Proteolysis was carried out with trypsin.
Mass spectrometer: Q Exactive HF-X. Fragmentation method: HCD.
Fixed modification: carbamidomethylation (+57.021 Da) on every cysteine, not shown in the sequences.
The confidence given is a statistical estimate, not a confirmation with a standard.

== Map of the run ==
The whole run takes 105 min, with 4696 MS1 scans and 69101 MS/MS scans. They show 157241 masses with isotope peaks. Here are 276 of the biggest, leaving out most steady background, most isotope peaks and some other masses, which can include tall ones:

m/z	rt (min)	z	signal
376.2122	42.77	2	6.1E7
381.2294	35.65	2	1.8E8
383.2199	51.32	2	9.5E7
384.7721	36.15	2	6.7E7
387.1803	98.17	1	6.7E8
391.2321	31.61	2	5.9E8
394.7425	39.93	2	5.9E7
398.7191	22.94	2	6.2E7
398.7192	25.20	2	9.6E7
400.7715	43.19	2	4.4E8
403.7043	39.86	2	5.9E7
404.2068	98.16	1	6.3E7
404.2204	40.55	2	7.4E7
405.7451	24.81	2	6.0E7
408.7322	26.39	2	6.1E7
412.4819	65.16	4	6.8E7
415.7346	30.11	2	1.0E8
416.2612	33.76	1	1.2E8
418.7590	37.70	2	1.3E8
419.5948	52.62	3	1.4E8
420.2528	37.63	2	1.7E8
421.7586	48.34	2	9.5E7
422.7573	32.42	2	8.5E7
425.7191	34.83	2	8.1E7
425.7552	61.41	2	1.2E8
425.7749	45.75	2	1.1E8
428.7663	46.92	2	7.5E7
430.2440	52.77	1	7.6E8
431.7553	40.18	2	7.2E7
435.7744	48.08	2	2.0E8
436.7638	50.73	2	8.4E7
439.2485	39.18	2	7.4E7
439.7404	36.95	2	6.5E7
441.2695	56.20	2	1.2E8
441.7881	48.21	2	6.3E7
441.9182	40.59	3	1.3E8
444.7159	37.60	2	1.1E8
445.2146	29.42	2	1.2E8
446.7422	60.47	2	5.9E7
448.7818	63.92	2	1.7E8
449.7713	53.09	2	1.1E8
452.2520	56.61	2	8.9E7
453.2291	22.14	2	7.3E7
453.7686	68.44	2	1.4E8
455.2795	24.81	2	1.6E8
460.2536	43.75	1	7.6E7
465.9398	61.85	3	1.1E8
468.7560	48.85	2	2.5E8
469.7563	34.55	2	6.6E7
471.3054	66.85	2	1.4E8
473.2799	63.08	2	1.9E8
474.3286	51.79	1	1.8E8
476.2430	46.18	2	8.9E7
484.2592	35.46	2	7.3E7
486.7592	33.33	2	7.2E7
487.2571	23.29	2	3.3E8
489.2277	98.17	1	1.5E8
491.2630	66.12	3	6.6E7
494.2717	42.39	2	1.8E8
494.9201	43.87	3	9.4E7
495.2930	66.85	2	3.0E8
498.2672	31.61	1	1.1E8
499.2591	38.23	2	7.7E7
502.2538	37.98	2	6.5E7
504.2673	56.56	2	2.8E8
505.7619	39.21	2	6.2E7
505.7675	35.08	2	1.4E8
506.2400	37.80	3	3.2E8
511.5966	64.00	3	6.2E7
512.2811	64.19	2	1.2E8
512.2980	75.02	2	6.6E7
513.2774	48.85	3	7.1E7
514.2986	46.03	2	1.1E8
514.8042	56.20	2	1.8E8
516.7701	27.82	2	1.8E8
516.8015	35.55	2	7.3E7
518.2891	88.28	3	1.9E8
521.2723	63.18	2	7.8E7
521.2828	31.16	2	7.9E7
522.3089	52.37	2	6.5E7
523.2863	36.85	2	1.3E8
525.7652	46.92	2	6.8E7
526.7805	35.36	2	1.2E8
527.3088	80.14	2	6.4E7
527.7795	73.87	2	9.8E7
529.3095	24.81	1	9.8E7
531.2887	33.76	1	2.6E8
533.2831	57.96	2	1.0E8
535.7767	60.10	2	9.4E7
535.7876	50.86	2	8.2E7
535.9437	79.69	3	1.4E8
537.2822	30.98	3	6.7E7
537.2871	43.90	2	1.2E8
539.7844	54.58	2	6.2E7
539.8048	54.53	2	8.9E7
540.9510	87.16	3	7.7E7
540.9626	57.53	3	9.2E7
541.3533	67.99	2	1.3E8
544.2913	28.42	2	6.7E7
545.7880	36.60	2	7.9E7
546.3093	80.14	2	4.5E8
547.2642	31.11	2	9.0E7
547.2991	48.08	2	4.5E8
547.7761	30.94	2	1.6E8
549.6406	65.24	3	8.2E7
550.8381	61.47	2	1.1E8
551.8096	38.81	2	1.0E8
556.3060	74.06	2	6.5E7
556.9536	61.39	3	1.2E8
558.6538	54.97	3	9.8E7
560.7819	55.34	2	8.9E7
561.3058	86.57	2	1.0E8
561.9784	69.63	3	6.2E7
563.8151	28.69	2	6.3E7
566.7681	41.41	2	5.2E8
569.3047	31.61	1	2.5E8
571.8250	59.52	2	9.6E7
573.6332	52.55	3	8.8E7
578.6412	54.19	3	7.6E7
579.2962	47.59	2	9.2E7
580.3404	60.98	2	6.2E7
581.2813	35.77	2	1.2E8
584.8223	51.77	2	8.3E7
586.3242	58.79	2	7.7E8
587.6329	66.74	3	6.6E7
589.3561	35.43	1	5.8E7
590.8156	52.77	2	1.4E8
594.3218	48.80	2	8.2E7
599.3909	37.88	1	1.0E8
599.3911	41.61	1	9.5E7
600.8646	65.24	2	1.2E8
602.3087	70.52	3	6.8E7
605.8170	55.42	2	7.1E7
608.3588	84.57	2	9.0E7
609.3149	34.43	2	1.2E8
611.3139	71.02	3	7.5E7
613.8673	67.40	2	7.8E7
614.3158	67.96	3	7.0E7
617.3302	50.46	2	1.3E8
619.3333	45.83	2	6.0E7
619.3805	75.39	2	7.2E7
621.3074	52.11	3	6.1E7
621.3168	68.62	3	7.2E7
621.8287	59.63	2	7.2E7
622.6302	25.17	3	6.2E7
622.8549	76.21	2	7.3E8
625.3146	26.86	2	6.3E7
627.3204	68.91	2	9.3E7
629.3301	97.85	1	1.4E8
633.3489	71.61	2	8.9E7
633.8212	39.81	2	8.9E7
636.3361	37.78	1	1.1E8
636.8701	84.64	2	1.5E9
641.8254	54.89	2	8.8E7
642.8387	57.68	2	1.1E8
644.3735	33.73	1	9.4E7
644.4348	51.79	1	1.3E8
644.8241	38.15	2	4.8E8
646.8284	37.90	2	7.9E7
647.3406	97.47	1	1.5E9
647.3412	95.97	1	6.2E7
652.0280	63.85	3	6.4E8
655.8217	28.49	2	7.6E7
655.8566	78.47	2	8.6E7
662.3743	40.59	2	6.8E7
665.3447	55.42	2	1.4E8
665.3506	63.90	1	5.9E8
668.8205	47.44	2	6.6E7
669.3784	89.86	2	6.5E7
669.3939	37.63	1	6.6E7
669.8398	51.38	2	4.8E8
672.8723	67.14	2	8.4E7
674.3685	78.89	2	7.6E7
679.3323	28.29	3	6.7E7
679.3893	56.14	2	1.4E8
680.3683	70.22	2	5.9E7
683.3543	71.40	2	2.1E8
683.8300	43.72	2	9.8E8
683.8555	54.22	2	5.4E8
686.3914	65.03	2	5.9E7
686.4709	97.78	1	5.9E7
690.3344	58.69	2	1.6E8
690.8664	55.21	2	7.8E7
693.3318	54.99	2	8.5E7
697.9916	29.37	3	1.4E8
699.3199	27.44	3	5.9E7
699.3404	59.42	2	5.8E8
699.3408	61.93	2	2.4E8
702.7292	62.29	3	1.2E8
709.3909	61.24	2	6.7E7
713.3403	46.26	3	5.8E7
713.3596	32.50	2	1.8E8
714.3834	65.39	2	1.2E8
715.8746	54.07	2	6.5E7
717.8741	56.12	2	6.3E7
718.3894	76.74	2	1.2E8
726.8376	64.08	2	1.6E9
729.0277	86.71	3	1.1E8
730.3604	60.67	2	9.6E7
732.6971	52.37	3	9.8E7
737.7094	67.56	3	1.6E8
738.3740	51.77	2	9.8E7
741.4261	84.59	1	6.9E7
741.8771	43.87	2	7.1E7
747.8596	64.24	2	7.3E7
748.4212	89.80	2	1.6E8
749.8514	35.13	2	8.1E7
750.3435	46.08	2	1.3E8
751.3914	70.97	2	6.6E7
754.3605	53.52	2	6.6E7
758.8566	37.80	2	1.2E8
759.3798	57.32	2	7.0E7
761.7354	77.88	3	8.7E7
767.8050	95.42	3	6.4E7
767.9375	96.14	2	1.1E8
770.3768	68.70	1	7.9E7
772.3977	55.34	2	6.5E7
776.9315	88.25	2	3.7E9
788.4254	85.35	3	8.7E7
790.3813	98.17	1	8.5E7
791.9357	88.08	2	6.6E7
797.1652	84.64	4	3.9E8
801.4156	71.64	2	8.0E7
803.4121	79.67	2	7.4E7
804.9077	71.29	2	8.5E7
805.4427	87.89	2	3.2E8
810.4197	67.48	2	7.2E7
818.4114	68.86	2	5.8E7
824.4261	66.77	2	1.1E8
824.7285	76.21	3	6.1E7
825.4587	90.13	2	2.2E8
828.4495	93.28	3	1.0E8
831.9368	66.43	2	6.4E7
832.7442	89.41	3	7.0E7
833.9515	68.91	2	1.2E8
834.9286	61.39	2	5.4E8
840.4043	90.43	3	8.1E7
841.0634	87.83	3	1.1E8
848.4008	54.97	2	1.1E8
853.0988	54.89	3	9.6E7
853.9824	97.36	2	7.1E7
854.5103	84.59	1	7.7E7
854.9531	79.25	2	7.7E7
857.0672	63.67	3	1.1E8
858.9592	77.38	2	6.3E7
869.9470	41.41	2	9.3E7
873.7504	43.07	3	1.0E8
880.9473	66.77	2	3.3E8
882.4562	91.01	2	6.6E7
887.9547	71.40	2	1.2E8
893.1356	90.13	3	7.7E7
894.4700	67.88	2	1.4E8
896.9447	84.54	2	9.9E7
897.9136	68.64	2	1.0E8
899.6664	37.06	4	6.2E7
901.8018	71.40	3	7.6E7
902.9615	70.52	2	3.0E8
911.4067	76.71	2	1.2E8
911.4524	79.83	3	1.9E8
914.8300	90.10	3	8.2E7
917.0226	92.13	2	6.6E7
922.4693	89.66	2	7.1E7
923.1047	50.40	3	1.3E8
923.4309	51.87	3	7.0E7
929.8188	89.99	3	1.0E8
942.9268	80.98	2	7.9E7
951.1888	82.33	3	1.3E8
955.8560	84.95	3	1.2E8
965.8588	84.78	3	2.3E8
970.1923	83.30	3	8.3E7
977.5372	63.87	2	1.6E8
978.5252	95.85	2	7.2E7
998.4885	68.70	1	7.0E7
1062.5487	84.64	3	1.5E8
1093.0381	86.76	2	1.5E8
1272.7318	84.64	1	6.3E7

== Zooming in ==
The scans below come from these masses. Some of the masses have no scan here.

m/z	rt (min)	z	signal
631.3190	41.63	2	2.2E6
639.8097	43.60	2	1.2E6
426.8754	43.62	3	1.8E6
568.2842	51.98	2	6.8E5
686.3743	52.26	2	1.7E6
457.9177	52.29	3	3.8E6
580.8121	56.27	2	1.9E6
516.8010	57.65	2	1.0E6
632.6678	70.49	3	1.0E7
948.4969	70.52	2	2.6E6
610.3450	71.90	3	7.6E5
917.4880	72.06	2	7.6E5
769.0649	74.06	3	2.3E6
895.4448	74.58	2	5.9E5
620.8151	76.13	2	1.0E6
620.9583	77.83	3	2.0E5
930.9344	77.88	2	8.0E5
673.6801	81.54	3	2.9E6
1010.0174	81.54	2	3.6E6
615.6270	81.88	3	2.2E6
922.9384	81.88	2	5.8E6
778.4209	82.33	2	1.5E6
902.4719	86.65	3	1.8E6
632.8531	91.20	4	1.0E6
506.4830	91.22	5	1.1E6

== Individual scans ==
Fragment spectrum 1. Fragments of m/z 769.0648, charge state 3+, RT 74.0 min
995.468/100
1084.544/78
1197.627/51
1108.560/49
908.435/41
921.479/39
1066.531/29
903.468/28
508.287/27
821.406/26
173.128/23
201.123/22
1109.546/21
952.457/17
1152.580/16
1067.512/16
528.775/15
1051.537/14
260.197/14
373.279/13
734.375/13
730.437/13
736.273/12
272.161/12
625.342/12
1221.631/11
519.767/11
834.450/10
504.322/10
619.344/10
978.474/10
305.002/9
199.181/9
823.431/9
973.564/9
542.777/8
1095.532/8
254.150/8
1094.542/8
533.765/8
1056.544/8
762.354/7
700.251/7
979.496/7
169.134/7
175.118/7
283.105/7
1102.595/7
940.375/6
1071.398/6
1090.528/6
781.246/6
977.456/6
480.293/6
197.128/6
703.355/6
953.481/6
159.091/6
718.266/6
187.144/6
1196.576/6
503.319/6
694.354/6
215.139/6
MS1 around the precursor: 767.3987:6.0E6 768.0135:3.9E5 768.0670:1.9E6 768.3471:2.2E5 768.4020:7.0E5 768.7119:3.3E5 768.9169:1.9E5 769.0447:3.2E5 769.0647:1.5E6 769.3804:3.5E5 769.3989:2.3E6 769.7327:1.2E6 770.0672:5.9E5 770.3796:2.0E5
Putative peptide: SIAVHPTQSYILSSSDDMLIK, probability 99%
Ions assigned:
- 995.468: y9
- 1084.544: b10
- 1197.627: b11
- 1108.560: y10
- 908.435: y8
- 921.479: b9
- 1066.531: b10-H2O
- 903.468: b9-H2O
- 508.287: b5
- 821.406: y7
- 173.128: a2
- 201.123: b2
- 1067.512: b10-NH3
- 260.197: y2
- 373.279: y3
- 734.375: y6
- 272.161: b3
- 1221.631: y11
- 834.450: b8
- 504.322: y4
- 619.344: y5
- 542.777: b10++
- 254.150: b3-H2O
- 533.765: b10-H2O++
- 1056.544: a10
- 977.456: y9-H2O
- 480.293: a5
- 187.144: y3++

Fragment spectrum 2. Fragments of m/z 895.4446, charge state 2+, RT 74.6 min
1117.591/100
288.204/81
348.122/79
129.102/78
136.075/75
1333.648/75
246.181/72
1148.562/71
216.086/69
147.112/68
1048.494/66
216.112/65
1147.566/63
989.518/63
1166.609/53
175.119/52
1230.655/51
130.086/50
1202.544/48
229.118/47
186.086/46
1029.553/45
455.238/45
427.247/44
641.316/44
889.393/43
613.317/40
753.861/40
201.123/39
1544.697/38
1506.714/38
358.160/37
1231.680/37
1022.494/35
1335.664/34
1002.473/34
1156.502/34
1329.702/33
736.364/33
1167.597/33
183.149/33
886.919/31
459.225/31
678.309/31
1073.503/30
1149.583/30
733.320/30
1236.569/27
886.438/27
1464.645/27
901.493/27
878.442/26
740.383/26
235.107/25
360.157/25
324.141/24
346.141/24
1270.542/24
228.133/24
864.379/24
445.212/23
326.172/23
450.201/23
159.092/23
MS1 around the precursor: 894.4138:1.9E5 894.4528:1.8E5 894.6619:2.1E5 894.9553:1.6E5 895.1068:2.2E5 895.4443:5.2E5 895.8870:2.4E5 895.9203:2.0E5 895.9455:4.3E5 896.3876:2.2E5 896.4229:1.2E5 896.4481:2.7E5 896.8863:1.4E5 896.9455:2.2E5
Putative peptide: GFIHWVSSPISCEIR selected as M+2, probability 65%
Ions assigned:
- 288.204: y2
- 1333.648: y11
- 1148.562: y10 M+1
- 1048.494: y9
- 1147.566: y10
- 175.119: y1
- 455.238: b4
- 641.316: b5
- 613.317: a5
- 740.383: b6
- 159.092: immonium W

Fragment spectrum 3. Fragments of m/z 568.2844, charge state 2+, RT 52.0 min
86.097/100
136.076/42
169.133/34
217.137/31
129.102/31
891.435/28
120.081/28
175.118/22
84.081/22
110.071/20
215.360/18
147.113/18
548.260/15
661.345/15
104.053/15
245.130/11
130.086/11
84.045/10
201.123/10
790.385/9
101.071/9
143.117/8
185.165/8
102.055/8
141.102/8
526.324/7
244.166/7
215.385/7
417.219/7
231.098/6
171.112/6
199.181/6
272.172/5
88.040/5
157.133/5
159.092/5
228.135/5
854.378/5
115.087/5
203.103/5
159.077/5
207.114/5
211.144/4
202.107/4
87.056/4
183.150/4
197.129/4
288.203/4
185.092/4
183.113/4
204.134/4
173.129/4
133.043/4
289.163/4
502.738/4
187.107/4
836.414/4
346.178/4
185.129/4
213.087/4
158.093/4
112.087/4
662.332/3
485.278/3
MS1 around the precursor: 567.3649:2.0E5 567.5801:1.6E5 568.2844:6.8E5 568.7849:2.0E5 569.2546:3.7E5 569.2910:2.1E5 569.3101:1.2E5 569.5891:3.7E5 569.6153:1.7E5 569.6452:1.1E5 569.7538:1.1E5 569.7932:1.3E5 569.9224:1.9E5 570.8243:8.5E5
Putative peptide: LMTELMQNR, probability 99%
Ions assigned:
- 86.097: immonium L/I
- 217.137: a2
- 891.435: y7
- 175.118: y1
- 548.260: y4
- 661.345: y5
- 104.053: immonium M
- 245.130: b2
- 84.045: immonium E-H2O
- 790.385: y6
- 101.071: immonium Q
- 102.055: immonium E
- 417.219: y3
- 87.056: immonium N
- 289.163: y2
- 502.738: y8-H2O++
- 346.178: b3
- 158.093: y1-NH3
- 112.087: immonium R-NH3

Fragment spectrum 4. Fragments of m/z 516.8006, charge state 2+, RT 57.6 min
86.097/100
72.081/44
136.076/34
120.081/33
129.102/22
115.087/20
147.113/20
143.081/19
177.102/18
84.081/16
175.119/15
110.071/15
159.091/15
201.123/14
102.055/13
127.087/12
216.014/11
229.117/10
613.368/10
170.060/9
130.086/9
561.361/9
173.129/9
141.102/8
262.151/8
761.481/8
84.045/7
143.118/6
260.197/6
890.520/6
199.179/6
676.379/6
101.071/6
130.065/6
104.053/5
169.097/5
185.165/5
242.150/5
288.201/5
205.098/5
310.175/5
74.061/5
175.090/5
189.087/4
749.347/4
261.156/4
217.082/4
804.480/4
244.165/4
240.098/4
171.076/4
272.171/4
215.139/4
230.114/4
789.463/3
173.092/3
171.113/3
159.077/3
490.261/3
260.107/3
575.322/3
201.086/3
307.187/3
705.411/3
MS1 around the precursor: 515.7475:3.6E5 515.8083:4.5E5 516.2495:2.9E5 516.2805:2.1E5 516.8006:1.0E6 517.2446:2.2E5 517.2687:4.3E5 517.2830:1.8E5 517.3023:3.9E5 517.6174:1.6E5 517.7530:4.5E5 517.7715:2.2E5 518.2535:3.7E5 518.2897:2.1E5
Putative peptide: AAESISTILK, probability 99%
Ions assigned:
- 86.097: immonium L/I
- 129.102: y1-H2O
- 115.087: a2
- 147.113: y1
- 143.081: b2
- 84.081: immonium K-NH3
- 102.055: immonium E
- 130.086: y1-NH3
- 561.361: y5
- 761.481: y7
- 84.045: immonium E-H2O
- 260.197: y2
- 890.520: y8
- 74.061: immonium T

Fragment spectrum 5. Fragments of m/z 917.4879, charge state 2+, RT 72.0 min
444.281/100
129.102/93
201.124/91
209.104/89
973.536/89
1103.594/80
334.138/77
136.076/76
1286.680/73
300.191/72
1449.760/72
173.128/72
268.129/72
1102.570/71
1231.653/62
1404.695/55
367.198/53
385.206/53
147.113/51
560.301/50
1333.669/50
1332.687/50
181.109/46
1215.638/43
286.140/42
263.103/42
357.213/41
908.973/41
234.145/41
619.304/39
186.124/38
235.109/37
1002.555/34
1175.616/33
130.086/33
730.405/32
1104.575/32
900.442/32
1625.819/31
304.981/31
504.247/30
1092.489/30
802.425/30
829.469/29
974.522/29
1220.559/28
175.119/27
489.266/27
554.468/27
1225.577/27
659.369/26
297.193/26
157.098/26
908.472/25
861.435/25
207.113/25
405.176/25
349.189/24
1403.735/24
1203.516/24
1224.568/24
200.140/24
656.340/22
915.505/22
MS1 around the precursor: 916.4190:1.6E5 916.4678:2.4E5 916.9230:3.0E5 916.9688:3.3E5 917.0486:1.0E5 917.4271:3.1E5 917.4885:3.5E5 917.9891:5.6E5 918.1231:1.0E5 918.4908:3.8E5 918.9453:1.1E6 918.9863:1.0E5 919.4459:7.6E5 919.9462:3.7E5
Putative peptide: SPTVYALEGSVAVAGDAVK, probability 99%
Ions assigned:
- 129.102: y1-H2O
- 201.124: int(TV)
- 973.536: y11
- 136.076: immonium Y
- 1286.680: y14
- 300.191: y3-NH3
- 1449.760: y15
- 173.128: int(TV-CO)
- 268.129: b3-H2O
- 1102.570: y12
- 367.198: b4-H2O
- 385.206: b4
- 147.113: y1
- 560.301: y6
- 1215.638: y13
- 286.140: b3
- 357.213: a4
- 908.973: p-NH3++
- 619.304: b6
- 235.109: int(YA)
- 1175.616: b12
- 130.086: y1-NH3
- 730.405: y8
- 1104.575: b11
- 900.442: b9-H2O
- 829.469: y9
- 489.266: y5
- 659.369: y7
- 157.098: a2
- 908.472: p-H2O++
- 861.435: b8
- 207.113: int(YA-CO)

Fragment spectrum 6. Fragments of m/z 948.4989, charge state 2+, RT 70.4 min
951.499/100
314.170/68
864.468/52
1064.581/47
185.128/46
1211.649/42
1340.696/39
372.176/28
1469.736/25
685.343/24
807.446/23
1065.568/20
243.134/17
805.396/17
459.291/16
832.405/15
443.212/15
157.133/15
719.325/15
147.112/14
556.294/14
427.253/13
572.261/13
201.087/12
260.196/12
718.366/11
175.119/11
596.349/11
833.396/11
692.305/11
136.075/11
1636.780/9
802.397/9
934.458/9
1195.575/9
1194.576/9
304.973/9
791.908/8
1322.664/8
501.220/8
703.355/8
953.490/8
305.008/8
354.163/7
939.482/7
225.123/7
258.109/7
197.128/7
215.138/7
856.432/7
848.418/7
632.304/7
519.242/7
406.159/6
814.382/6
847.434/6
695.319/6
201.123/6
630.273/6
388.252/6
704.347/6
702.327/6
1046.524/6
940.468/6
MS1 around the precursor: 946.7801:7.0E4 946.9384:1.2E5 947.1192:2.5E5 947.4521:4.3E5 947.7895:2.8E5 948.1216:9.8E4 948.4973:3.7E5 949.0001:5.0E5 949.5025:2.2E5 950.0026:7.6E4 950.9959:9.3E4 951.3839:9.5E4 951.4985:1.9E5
Putative peptide: LAELEEFISGPNHAQIK, probability 99%
Ions assigned:
- 951.499: y9
- 314.170: b3
- 864.468: y8
- 1064.581: y10
- 185.128: b2
- 1211.649: y11
- 1340.696: y12
- 372.176: int(ELE)
- 1469.736: y13
- 685.343: b6
- 807.446: y7
- 243.134: int(EL)
- 459.291: y4
- 832.405: b7
- 443.212: int(AELE)
- 157.133: a2
- 147.112: y1
- 556.294: b5
- 427.253: b4
- 201.087: int(AE)
- 260.196: y2
- 596.349: y5
- 1636.780: b15
- 791.908: y14++
- 501.220: int(ELEE)
- 354.163: int(ELE-H2O)
- 939.482: p-H2O++
- 225.123: int(EL-H2O)
- 215.138: int(EL-CO)
- 856.432: y15++
- 519.242: int(LEEF)
- 406.159: int(EEF)
- 847.434: y8-NH3
- 201.123: int(IS)
- 388.252: y3

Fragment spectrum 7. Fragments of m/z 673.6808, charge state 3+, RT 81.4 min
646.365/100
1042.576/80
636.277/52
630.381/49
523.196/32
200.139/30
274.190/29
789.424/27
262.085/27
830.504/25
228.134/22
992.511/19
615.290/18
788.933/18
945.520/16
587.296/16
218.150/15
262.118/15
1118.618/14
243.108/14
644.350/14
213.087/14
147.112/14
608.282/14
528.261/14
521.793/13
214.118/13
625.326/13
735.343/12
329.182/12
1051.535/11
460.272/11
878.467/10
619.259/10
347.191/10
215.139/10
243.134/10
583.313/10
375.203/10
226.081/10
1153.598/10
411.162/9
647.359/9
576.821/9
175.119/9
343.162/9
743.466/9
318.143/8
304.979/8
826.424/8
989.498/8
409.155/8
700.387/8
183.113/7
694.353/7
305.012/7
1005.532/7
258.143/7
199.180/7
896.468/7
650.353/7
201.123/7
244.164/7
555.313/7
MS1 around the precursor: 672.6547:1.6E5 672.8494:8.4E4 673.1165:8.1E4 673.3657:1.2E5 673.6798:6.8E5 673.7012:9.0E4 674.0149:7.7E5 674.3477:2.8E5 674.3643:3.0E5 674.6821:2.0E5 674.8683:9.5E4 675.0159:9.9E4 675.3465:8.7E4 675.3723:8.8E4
Putative peptide: TCFNIVNQPDSLGILEAK, probability 65% / TCFNIVNQPDSLGLLEAK, probability 35%
Mass alone cannot separate the I and L versions.
Ions assigned (top candidate):
- 1042.576: y10
- 636.277: b5
- 630.381: y6
- 523.196: b4
- 200.139: y2-H2O
- 262.085: b2
- 830.504: y8
- 228.134: int(NI)
- 945.520: y9
- 218.150: y2
- 262.118: int(FN)
- 243.108: int(NQ)
- 213.087: int(PD)
- 147.112: y1
- 608.282: a5
- 521.793: y10++
- 214.118: int(VN)
- 735.343: b6
- 329.182: y3-H2O
- 460.272: y4
- 619.259: b5-NH3
- 347.191: y3
- 215.139: int(LE-CO)
- 243.134: int(LE)
- 375.203: int(FNI)
- 1153.598: y11-NH3
- 576.821: y11-H2O++
- 743.466: y7
- 409.155: b3
- 258.143: int(SLG)
- 201.123: y2-NH3

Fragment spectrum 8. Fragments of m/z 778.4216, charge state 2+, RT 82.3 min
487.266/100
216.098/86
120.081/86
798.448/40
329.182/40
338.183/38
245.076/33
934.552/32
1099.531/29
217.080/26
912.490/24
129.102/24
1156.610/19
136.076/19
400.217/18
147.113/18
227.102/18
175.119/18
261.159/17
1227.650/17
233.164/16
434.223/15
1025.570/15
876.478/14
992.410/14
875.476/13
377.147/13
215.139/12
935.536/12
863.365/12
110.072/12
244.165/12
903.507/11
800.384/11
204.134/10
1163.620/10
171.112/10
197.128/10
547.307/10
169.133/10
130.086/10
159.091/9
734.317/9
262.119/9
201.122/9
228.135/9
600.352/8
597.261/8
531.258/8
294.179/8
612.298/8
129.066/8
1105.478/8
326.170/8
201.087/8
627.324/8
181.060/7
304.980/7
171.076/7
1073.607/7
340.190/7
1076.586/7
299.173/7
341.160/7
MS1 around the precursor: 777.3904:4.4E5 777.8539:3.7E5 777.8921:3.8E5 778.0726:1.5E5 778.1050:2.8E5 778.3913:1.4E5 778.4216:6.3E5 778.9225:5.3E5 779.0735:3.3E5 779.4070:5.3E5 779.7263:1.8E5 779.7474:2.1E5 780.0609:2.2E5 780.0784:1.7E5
Putative peptide: TNLAMLNPTLPGWK, probability 99%
Ions assigned:
- 487.266: y4
- 216.098: b2
- 798.448: y7
- 329.182: b3
- 912.490: y8
- 129.102: y1-H2O
- 1156.610: y10
- 400.217: b4
- 147.113: y1
- 1227.650: y11
- 1025.570: y9
- 130.086: y1-NH3
- 159.091: immonium W
- 600.352: y5
- 531.258: b5
- 627.324: b6-NH3
- 299.173: int(NLA)
- 341.160: int(PGW)

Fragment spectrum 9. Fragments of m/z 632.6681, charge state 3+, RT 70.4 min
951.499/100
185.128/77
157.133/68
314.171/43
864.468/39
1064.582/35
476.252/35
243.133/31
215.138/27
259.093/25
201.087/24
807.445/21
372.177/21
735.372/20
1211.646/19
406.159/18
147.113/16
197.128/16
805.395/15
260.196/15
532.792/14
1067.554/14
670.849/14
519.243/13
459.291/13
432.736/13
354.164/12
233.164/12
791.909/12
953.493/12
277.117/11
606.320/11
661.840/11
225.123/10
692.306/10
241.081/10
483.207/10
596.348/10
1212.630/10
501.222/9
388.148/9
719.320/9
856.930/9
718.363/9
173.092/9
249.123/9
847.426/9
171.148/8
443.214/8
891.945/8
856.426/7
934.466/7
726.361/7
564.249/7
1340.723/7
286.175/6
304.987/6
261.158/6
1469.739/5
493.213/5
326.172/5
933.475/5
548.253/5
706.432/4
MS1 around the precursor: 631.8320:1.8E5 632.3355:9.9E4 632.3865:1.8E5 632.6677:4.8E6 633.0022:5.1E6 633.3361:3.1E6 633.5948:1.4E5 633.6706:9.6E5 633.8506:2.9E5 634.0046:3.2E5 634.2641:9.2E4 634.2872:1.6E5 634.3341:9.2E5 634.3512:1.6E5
The same neutral mass as scan 6, in a different charge state and at about the same time. The peaks in common include that scan's y7, y8, y9, y10, y11, y13, y14++ and y15++.
Putative peptide: LAELEEFISGPNHAQIK, probability 99%
Ions assigned:
- 951.499: y9
- 185.128: b2
- 157.133: a2
- 314.171: b3
- 864.468: y8
- 1064.582: y10
- 476.252: y9++
- 243.133: int(EL)
- 215.138: int(EL-CO)
- 259.093: int(EE)
- 201.087: int(AE)
- 807.445: y7
- 372.177: int(ELE)
- 735.372: y13++
- 1211.646: y11
- 406.159: int(EEF)
- 147.113: y1
- 260.196: y2
- 532.792: y10++
- 670.849: y12++
- 519.243: int(LEEF)
- 459.291: y4
- 432.736: y8++
- 354.164: int(ELE-H2O)
- 233.164: int(FI-CO)
- 791.909: y14++
- 277.117: int(EF)
- 606.320: y11++
- 661.840: y12-H2O++
- 225.123: int(EL-H2O)
- 241.081: int(EE-H2O)
- 596.348: y5
- 388.148: int(EEF-H2O)
- 856.930: y15++ M+1
- 173.092: int(AE-CO)
- 249.123: int(EF-CO)
- 443.214: int(AELE)
- 891.945: y16++
- 856.426: y15++
- 934.466: y9-NH3
- 726.361: y13-H2O++
- 286.175: a3
- 261.158: int(FI)
- 1469.739: y13
- 933.475: y9-H2O
- 548.253: int(PNHAQ)

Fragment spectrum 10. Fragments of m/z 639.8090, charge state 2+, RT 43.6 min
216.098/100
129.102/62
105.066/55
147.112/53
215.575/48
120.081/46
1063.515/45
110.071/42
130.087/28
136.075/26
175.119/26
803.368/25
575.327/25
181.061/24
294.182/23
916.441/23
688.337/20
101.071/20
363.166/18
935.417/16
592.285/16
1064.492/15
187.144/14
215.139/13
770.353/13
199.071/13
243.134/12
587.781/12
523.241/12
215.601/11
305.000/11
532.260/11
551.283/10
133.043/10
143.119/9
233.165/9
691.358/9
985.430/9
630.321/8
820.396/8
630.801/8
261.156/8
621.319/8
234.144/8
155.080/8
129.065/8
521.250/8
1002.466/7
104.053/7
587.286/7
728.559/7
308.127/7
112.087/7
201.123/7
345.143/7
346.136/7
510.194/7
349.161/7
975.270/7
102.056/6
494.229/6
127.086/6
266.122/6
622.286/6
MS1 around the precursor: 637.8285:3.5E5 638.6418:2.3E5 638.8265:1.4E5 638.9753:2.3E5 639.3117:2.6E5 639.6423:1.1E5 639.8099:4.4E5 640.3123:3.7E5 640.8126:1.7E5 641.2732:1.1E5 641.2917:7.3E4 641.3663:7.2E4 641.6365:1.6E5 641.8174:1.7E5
Putative peptide: SQFLDHQEFK, probability 99%
Ions assigned:
- 216.098: b2
- 129.102: y1-H2O
- 147.112: y1
- 120.081: immonium F
- 1063.515: y8
- 110.071: immonium H
- 130.087: y1-NH3
- 803.368: y6
- 294.182: y2
- 916.441: y7
- 688.337: y5
- 101.071: immonium Q
- 363.166: b3
- 199.071: b2-NH3
- 587.781: y9-NH3++
- 532.260: y8++
- 551.283: y4
- 985.430: b8
- 630.801: p-H2O++
- 587.286: y9-H2O++
- 346.136: b3-NH3
- 510.194: int(DHQE)
- 102.056: immonium E
- 266.122: int(HQ)

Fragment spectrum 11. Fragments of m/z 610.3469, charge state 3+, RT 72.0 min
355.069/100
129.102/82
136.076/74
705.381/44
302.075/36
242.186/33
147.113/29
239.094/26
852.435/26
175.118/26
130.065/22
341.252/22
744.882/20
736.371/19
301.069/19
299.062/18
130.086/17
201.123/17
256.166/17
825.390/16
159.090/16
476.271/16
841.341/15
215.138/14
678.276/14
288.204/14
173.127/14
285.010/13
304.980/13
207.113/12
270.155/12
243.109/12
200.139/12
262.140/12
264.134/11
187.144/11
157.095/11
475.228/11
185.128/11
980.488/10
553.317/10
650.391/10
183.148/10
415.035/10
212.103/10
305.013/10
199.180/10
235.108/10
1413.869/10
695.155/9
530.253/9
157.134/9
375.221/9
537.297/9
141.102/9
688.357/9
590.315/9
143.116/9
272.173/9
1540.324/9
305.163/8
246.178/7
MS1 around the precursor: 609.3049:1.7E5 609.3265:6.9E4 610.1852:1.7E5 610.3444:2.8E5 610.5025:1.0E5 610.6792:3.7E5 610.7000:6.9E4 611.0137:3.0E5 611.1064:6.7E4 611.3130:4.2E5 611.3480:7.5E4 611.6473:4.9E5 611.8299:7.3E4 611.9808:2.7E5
Putative peptide: LKVPPSINQFTQTLDK, probability 98%
Ions assigned:
- 129.102: y1-H2O
- 705.381: y6
- 242.186: b2
- 147.113: y1
- 852.435: y7
- 341.252: b3
- 744.882: y13++
- 736.371: y13-NH3++
- 130.086: y1-NH3
- 476.271: y4
- 262.140: y2
- 980.488: y8
- 375.221: y3
- 688.357: y6-NH3

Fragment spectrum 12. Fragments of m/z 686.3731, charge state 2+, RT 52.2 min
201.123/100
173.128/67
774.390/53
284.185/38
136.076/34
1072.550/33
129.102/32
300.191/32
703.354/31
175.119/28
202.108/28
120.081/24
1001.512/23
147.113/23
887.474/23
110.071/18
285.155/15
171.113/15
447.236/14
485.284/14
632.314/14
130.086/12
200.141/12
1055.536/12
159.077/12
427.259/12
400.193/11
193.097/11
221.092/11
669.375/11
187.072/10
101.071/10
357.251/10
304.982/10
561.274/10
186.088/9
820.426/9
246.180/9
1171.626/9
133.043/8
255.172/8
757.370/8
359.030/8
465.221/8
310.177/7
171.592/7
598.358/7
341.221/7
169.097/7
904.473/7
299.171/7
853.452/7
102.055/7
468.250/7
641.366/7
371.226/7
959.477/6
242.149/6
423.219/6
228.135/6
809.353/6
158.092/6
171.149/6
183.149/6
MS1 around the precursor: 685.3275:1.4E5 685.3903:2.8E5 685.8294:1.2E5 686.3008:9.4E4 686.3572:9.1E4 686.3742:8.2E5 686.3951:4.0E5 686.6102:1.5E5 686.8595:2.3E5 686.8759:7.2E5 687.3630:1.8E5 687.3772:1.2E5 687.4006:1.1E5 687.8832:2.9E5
Putative peptide: SLVANLAAANHYK, probability 99%
Ions assigned:
- 201.123: b2
- 173.128: a2
- 774.390: y7
- 136.076: immonium Y
- 1072.550: y10
- 129.102: y1-H2O
- 300.191: b3
- 703.354: y6
- 1001.512: y9
- 147.113: y1
- 887.474: y8
- 110.071: immonium H
- 285.155: int(VAN)
- 171.113: int(VA)
- 447.236: y3
- 632.314: y5
- 130.086: y1-NH3
- 200.141: int(NL-CO)
- 1055.536: y10-NH3
- 561.274: y4
- 186.088: int(AN)
- 1171.626: y11
- 757.370: y7-NH3
- 310.177: y2
- 598.358: b6
- 299.171: int(ANL)
- 468.250: b5-NH3
- 371.226: b4
- 228.135: int(NL)
- 158.092: int(AN-CO)

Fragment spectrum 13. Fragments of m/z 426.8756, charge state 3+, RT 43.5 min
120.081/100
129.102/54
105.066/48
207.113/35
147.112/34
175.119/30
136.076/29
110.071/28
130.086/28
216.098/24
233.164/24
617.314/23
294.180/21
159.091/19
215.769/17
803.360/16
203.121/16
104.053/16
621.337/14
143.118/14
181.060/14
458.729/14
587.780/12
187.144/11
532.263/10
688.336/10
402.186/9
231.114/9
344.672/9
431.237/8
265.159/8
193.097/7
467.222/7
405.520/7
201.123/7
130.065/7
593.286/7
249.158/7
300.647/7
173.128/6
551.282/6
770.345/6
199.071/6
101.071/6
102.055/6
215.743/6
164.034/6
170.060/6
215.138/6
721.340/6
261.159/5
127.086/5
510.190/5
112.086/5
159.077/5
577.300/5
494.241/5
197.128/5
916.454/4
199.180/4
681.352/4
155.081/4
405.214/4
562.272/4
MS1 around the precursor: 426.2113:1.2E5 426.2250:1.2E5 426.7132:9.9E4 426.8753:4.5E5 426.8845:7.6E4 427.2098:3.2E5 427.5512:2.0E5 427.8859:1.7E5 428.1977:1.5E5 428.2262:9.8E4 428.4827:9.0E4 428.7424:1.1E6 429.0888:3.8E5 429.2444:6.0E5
Same neutral mass as scan 10, in a different charge state and at about the same time. The peaks in common include scan 10's b2, y1, y2, y4, y5, y6, y7 and y8++.
Putative peptide: SQFLDHQEFK, probability 99%
Ions assigned:
- 120.081: immonium F
- 129.102: y1-H2O
- 147.112: y1
- 110.071: immonium H
- 130.086: y1-NH3
- 216.098: b2
- 294.180: y2
- 803.360: y6
- 458.729: y7++
- 587.780: y9-NH3++
- 532.263: y8++
- 688.336: y5
- 402.186: y6++
- 344.672: y5++
- 551.282: y4
- 199.071: b2-NH3
- 101.071: immonium Q
- 102.055: immonium E
- 510.190: int(DHQE)
- 916.454: y7
- 405.214: y3-H2O

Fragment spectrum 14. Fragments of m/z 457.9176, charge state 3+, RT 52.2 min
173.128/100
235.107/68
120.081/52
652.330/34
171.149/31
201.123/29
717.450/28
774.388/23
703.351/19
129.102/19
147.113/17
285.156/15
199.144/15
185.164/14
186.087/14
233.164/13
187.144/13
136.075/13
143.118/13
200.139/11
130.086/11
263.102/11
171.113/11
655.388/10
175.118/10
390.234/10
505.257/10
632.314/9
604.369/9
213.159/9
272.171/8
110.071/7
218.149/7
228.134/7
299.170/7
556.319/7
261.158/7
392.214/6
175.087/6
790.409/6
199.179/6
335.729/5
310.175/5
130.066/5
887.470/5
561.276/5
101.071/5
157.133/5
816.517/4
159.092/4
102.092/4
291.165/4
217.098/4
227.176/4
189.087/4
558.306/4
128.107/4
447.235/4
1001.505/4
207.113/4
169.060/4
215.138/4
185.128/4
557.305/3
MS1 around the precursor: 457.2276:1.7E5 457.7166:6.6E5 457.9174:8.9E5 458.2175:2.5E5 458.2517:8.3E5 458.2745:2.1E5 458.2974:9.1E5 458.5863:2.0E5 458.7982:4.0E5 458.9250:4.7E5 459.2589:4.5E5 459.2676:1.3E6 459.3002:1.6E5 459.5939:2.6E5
Same neutral mass as scan 12, in a different charge state and at about the same time. The peaks in common include scan 12's y2, y3, y4, y5, y6, y7, y8 and y9.
Putative peptide: SLVANLAAANHYK, probability 99%
Ions assigned:
- 173.128: a2
- 201.123: b2
- 774.388: y7
- 703.351: y6
- 129.102: y1-H2O
- 147.113: y1
- 285.156: int(VAN)
- 136.075: immonium Y
- 130.086: y1-NH3
- 632.314: y5
- 110.071: immonium H
- 299.170: int(ANL)
- 310.175: y2
- 887.470: y8
- 561.276: y4
- 447.235: y3
- 1001.505: y9

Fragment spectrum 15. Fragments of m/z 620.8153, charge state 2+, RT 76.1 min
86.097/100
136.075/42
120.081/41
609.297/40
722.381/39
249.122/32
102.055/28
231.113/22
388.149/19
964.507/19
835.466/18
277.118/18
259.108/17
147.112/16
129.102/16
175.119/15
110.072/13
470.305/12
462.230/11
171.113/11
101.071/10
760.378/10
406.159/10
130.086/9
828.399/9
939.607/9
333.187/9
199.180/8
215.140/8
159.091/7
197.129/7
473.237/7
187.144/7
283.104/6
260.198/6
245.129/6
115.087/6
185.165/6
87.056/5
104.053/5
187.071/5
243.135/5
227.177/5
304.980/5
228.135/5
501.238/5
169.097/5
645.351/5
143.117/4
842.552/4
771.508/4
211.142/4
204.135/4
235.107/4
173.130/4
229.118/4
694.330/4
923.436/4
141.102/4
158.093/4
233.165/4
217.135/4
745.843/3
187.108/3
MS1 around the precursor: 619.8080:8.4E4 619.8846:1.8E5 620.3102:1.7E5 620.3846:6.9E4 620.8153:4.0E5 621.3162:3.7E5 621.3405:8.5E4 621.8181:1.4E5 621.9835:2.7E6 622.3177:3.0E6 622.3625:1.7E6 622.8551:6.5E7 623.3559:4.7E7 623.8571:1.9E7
Putative peptide: EFEIIFEASR, probability 99%
Ions assigned:
- 86.097: immonium L/I
- 120.081: immonium F
- 609.297: y5
- 722.381: y6
- 249.122: a2
- 102.055: a1
- 388.149: b3-H2O
- 964.507: y8
- 835.466: y7
- 277.118: b2
- 259.108: b2-H2O
- 175.119: y1
- 462.230: y4
- 406.159: b3
- 333.187: y3
- 199.180: int(II-CO)
- 215.140: int(EI-CO)
- 243.135: int(EI)
- 227.177: int(II)
- 501.238: b4-H2O
- 158.093: y1-NH3

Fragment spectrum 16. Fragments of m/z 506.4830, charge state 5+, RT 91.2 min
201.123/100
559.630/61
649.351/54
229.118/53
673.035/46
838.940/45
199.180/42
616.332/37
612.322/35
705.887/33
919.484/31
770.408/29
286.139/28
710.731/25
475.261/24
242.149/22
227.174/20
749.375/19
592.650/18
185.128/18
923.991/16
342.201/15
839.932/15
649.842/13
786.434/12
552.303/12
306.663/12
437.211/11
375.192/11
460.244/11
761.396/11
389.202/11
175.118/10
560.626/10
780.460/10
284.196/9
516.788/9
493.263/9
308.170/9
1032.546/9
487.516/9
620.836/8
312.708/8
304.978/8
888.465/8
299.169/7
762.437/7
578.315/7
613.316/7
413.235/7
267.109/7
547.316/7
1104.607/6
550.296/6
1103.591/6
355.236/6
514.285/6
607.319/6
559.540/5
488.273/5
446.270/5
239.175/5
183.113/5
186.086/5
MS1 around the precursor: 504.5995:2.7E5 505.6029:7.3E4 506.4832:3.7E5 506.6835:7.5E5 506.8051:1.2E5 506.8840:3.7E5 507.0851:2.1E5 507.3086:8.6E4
Putative peptide: GIDLLAVAVHEIGHAIGLHHSNVR, probability 99%
Ions assigned:
- 201.123: int(ID-CO)
- 559.630: y15+++
- 649.351: y12++
- 229.118: int(ID)
- 673.035: y19+++
- 838.940: y15++
- 199.180: int(LL-CO)
- 616.332: y17+++
- 612.322: y5
- 705.887: y13++
- 919.484: y8
- 770.408: y14++
- 286.139: b3
- 710.731: y20+++
- 475.261: y4
- 242.149: int(AVA)
- 227.174: int(LL)
- 749.375: y6
- 592.650: y16+++
- 185.128: int(LA)
- 923.991: y17++
- 342.201: int(IDL)
- 552.303: y10++
- 306.663: y5++
- 437.211: int(AVHE)
- 375.192: y6++
- 460.244: y8++
- 761.396: y14-H2O++
- 175.118: y1
- 284.196: int(LAV)
- 516.788: y9++
- 308.170: int(AVH)
- 620.836: y11++
- 888.465: y16++
- 413.235: int(DLLA)
- 267.109: int(HE)
- 1103.591: y10
- 355.236: int(LAVA)

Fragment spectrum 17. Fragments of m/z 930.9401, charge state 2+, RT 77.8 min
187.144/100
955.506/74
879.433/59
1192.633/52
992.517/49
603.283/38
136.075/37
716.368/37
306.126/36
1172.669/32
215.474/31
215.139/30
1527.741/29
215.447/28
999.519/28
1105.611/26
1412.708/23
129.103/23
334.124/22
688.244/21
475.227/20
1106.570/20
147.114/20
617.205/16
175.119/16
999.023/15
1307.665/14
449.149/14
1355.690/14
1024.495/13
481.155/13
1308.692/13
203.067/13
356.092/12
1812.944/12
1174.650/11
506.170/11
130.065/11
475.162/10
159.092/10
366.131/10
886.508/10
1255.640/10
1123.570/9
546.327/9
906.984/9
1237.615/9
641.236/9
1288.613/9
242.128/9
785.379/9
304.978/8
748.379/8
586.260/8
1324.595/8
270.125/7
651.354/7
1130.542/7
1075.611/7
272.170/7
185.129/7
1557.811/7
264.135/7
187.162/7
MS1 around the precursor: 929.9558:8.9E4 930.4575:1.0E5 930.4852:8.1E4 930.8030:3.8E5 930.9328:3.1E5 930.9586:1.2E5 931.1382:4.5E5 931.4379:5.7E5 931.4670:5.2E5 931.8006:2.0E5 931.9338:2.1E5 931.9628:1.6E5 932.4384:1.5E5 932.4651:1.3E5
Putative peptide: M[Oxidation]WDGYSLLYIQGNER, probability 85%
Ions assigned:
- 879.433: y7
- 1192.633: y10
- 992.517: y8
- 603.283: y5
- 136.075: immonium Y
- 716.368: y6
- 306.126: a2
- 1527.741: y13
- 1105.611: y9
- 1412.708: y12
- 334.124: b2
- 475.227: y4
- 175.119: y1
- 449.149: b3
- 1355.690: y11
- 506.170: b4
- 159.092: immonium W
- 586.260: y5-NH3
- 270.125: b2-CH4SO

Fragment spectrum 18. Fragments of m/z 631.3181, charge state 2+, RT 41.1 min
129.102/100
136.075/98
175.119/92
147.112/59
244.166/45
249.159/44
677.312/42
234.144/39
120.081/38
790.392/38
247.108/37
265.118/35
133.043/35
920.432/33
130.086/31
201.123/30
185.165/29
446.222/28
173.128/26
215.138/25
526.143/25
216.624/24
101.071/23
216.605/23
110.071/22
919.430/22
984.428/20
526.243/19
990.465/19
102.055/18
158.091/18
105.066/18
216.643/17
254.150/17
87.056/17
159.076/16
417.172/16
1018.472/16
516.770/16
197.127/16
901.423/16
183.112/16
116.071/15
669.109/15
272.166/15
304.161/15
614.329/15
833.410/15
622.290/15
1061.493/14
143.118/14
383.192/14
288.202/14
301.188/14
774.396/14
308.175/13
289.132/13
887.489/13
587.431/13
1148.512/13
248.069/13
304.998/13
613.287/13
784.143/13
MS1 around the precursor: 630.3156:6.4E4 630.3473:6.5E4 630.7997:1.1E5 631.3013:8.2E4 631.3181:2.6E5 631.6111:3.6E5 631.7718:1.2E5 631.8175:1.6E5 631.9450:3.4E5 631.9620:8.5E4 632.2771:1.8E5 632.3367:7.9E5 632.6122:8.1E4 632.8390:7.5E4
Putative peptide: LSAAEIGQETDK, probability 98%
Ions assigned:
- 129.102: y1-H2O
- 147.112: y1
- 244.166: a3
- 677.312: y6
- 790.392: y7
- 130.086: y1-NH3
- 201.123: b2
- 173.128: a2
- 101.071: immonium Q
- 919.430: y8
- 990.465: y9
- 102.055: immonium E
- 254.150: b3-H2O
- 901.423: y8-H2O
- 183.112: b2-H2O
- 1061.493: y10

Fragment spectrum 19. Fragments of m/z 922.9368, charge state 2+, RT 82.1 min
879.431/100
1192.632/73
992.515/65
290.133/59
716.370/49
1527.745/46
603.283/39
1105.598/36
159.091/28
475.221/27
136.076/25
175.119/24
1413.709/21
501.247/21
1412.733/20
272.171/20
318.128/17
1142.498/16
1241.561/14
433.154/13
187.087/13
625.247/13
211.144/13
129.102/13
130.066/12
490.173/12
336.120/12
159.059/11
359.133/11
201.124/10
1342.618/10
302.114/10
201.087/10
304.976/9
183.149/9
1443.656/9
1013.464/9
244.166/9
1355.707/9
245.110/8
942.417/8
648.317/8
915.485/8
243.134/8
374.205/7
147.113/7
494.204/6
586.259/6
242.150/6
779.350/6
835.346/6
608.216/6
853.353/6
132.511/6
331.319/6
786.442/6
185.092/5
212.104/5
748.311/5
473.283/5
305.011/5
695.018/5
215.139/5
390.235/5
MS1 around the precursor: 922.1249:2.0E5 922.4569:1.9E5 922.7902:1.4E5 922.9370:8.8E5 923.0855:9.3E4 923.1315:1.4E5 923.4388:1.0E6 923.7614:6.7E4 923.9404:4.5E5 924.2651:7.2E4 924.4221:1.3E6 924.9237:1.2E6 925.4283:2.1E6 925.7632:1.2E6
Compared with scan 17, this peptide measures about 16.01 Da lighter. Recurring here: that scan's y6, y7, y8, y9, y10, y11, y12 and y13. Moved by the same mass: that scan's b4 to 490.173.
Putative peptide: MWDGYSLLYIQGNER, probability 99%
Ions assigned:
- 879.431: y7
- 1192.632: y10
- 992.515: y8
- 290.133: a2
- 716.370: y6
- 1527.745: y13
- 603.283: y5
- 1105.598: y9
- 159.091: immonium W
- 475.221: y4
- 136.076: immonium Y
- 175.119: y1
- 1412.733: y12
- 318.128: b2
- 433.154: b3
- 490.173: b4
- 336.120: int(DGY)
- 359.133: int(WDG)
- 201.124: int(SL)
- 302.114: int(WD)
- 1355.707: y11
- 586.259: y5-NH3
- 242.150: int(IQ)
- 835.346: b7-H2O
- 853.353: b7

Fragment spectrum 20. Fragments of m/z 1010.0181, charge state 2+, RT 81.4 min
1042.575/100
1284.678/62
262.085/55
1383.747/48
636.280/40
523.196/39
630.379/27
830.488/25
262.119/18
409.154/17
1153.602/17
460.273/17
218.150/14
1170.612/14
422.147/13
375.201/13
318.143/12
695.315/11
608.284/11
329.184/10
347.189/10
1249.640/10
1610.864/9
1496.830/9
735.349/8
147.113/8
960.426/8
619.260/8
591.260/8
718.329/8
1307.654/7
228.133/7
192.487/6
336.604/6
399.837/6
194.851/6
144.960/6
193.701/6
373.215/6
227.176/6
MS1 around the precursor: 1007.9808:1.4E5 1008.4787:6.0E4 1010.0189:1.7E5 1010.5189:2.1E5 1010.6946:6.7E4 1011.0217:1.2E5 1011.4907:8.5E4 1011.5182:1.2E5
Putative peptide: TCFNIVNQPDSLGILEAK, probability 65% / TCFNIVNQPDSLGLLEAK, probability 35%
Mass alone cannot separate the I and L versions.
Ions assigned (top candidate):
- 1042.575: y10
- 1284.678: y12
- 262.085: b2
- 1383.747: y13
- 636.280: b5
- 523.196: b4
- 630.379: y6
- 262.119: int(FN)
- 409.154: b3
- 1153.602: y11-NH3
- 460.273: y4
- 218.150: y2
- 422.147: int(CFN)
- 375.201: int(FNI)
- 608.284: a5
- 329.184: y3-H2O
- 347.189: y3
- 1610.864: y15
- 1496.830: y14
- 735.349: b6
- 147.113: y1
- 960.426: b8-NH3
- 228.133: int(NI)
- 227.176: int(IL)

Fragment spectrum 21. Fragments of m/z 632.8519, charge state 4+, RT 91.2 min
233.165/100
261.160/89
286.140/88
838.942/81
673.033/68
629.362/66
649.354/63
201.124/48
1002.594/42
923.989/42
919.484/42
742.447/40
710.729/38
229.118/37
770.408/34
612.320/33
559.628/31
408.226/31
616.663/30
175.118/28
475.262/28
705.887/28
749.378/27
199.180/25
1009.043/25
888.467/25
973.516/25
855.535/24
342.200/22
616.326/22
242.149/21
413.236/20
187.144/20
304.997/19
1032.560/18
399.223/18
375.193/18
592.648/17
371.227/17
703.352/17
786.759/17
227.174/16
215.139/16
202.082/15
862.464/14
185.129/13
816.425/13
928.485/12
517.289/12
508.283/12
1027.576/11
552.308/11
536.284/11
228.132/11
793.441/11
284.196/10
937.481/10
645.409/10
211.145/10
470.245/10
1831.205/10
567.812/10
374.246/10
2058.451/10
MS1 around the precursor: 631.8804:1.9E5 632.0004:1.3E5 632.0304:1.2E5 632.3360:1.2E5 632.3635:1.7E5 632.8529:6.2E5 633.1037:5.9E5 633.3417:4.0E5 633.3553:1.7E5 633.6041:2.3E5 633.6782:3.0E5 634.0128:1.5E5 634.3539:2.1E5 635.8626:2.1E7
The same neutral mass as scan 16, at another charge and at about the same time. Shared peaks include that scan's y15++, y15+++, y16++, y16+++, y17++, y17+++, y19+++ and y20+++.
Putative peptide: GIDLLAVAVHEIGHAIGLHHSNVR, probability 99%
Ions assigned:
- 286.140: b3
- 838.942: y15++
- 673.033: y19+++
- 649.354: y12++
- 201.124: int(ID-CO)
- 923.989: y17++
- 919.484: y8
- 710.729: y20+++
- 229.118: int(ID)
- 770.408: y14++
- 612.320: y5
- 559.628: y15+++
- 616.663: y17+++ M+1
- 175.118: y1
- 475.262: y4
- 705.887: y13++
- 749.378: y6
- 199.180: int(LL-CO)
- 1009.043: y19++
- 888.467: y16++
- 973.516: y18++
- 342.200: int(IDL)
- 616.326: y17+++
- 242.149: int(AVA)
- 413.236: int(DLLA)
- 1032.560: y9
- 399.223: b4
- 375.193: y6++
- 592.648: y16+++
- 371.227: a4
- 786.759: y22+++
- 227.174: int(LL)
- 202.082: int(SN)
- 862.464: y7
- 185.129: int(LA)
- 508.283: y9-NH3++
- 1027.576: b20++
- 552.308: y10++
- 284.196: int(LAV)

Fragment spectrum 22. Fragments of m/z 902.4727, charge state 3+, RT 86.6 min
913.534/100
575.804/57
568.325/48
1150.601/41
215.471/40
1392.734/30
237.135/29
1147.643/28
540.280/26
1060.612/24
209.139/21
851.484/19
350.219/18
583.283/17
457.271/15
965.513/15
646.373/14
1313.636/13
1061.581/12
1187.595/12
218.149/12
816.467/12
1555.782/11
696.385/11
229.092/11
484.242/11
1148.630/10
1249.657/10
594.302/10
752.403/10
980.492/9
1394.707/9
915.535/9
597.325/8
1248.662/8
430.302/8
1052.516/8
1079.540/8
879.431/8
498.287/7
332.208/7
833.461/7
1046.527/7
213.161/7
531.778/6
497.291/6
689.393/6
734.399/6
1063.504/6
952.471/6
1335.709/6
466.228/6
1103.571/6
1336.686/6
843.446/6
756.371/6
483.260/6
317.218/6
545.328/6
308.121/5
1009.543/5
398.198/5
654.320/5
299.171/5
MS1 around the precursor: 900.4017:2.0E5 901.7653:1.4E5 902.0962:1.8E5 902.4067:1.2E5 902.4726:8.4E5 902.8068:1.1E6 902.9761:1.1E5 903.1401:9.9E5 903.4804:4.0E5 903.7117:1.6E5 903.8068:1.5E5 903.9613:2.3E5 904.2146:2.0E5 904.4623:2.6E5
Putative peptide: not identified

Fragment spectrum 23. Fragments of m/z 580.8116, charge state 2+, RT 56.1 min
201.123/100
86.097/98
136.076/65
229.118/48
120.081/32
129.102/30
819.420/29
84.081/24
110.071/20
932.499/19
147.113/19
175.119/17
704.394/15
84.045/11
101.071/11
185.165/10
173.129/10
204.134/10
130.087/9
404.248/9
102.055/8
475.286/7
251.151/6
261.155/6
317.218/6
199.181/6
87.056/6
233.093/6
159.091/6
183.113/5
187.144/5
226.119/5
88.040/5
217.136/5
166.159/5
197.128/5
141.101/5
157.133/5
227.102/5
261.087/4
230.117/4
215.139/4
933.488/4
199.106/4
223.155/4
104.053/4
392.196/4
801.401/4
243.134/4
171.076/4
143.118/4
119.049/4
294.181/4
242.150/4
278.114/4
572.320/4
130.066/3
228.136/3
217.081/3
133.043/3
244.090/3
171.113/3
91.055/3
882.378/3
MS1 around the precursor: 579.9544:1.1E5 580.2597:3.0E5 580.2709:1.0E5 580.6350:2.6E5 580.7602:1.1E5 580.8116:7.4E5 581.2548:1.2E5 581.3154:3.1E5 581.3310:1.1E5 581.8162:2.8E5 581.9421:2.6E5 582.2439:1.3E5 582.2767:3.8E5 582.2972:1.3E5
Putative peptide: DLLDTQASLGK, probability 99%
Ions assigned:
- 201.123: a2
- 86.097: immonium L/I
- 229.118: b2
- 129.102: y1-H2O
- 819.420: y8
- 84.081: immonium K-NH3
- 932.499: y9
- 147.113: y1
- 704.394: y7
- 84.045: immonium Q-NH3
- 101.071: immonium Q
- 204.134: y2
- 130.087: y1-NH3
- 404.248: y4
- 475.286: y5
- 317.218: y3
- 88.040: a1
- 801.401: y8-H2O
- 143.118: int(LG-CO)
- 217.081: int(DT)
- 171.113: int(LG)

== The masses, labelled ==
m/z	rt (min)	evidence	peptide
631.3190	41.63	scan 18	LSAAEIGQETDK
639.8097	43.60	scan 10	SQFLDHQEFK
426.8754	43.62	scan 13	SQFLDHQEFK
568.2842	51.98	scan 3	LMTELMQNR
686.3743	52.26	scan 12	SLVANLAAANHYK
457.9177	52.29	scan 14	SLVANLAAANHYK
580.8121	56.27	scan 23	DLLDTQASLGK
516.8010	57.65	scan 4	AAESISTILK
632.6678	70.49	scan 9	LAELEEFISGPNHAQIK
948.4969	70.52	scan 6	LAELEEFISGPNHAQIK
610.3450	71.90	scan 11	LKVPPSINQFTQTLDK
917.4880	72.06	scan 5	SPTVYALEGSVAVAGDAVK
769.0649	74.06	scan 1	SIAVHPTQSYILSSSDDMLIK
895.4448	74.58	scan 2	GFIHWVSSPISCEIR selected as M+2 (uncertain)
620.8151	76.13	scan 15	EFEIIFEASR
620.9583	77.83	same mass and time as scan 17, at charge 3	M[Oxidation]WDGYSLLYIQGNER
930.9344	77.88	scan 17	M[Oxidation]WDGYSLLYIQGNER
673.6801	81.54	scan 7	TCFNIVNQPDSLGILEAK (I or L uncertain)
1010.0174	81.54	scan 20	TCFNIVNQPDSLGILEAK (I or L uncertain)
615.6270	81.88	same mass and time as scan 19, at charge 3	MWDGYSLLYIQGNER
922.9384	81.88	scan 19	MWDGYSLLYIQGNER
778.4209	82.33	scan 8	TNLAMLNPTLPGWK
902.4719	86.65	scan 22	not assigned
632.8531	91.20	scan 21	GIDLLAVAVHEIGHAIGLHHSNVR
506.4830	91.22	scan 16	GIDLLAVAVHEIGHAIGLHHSNVR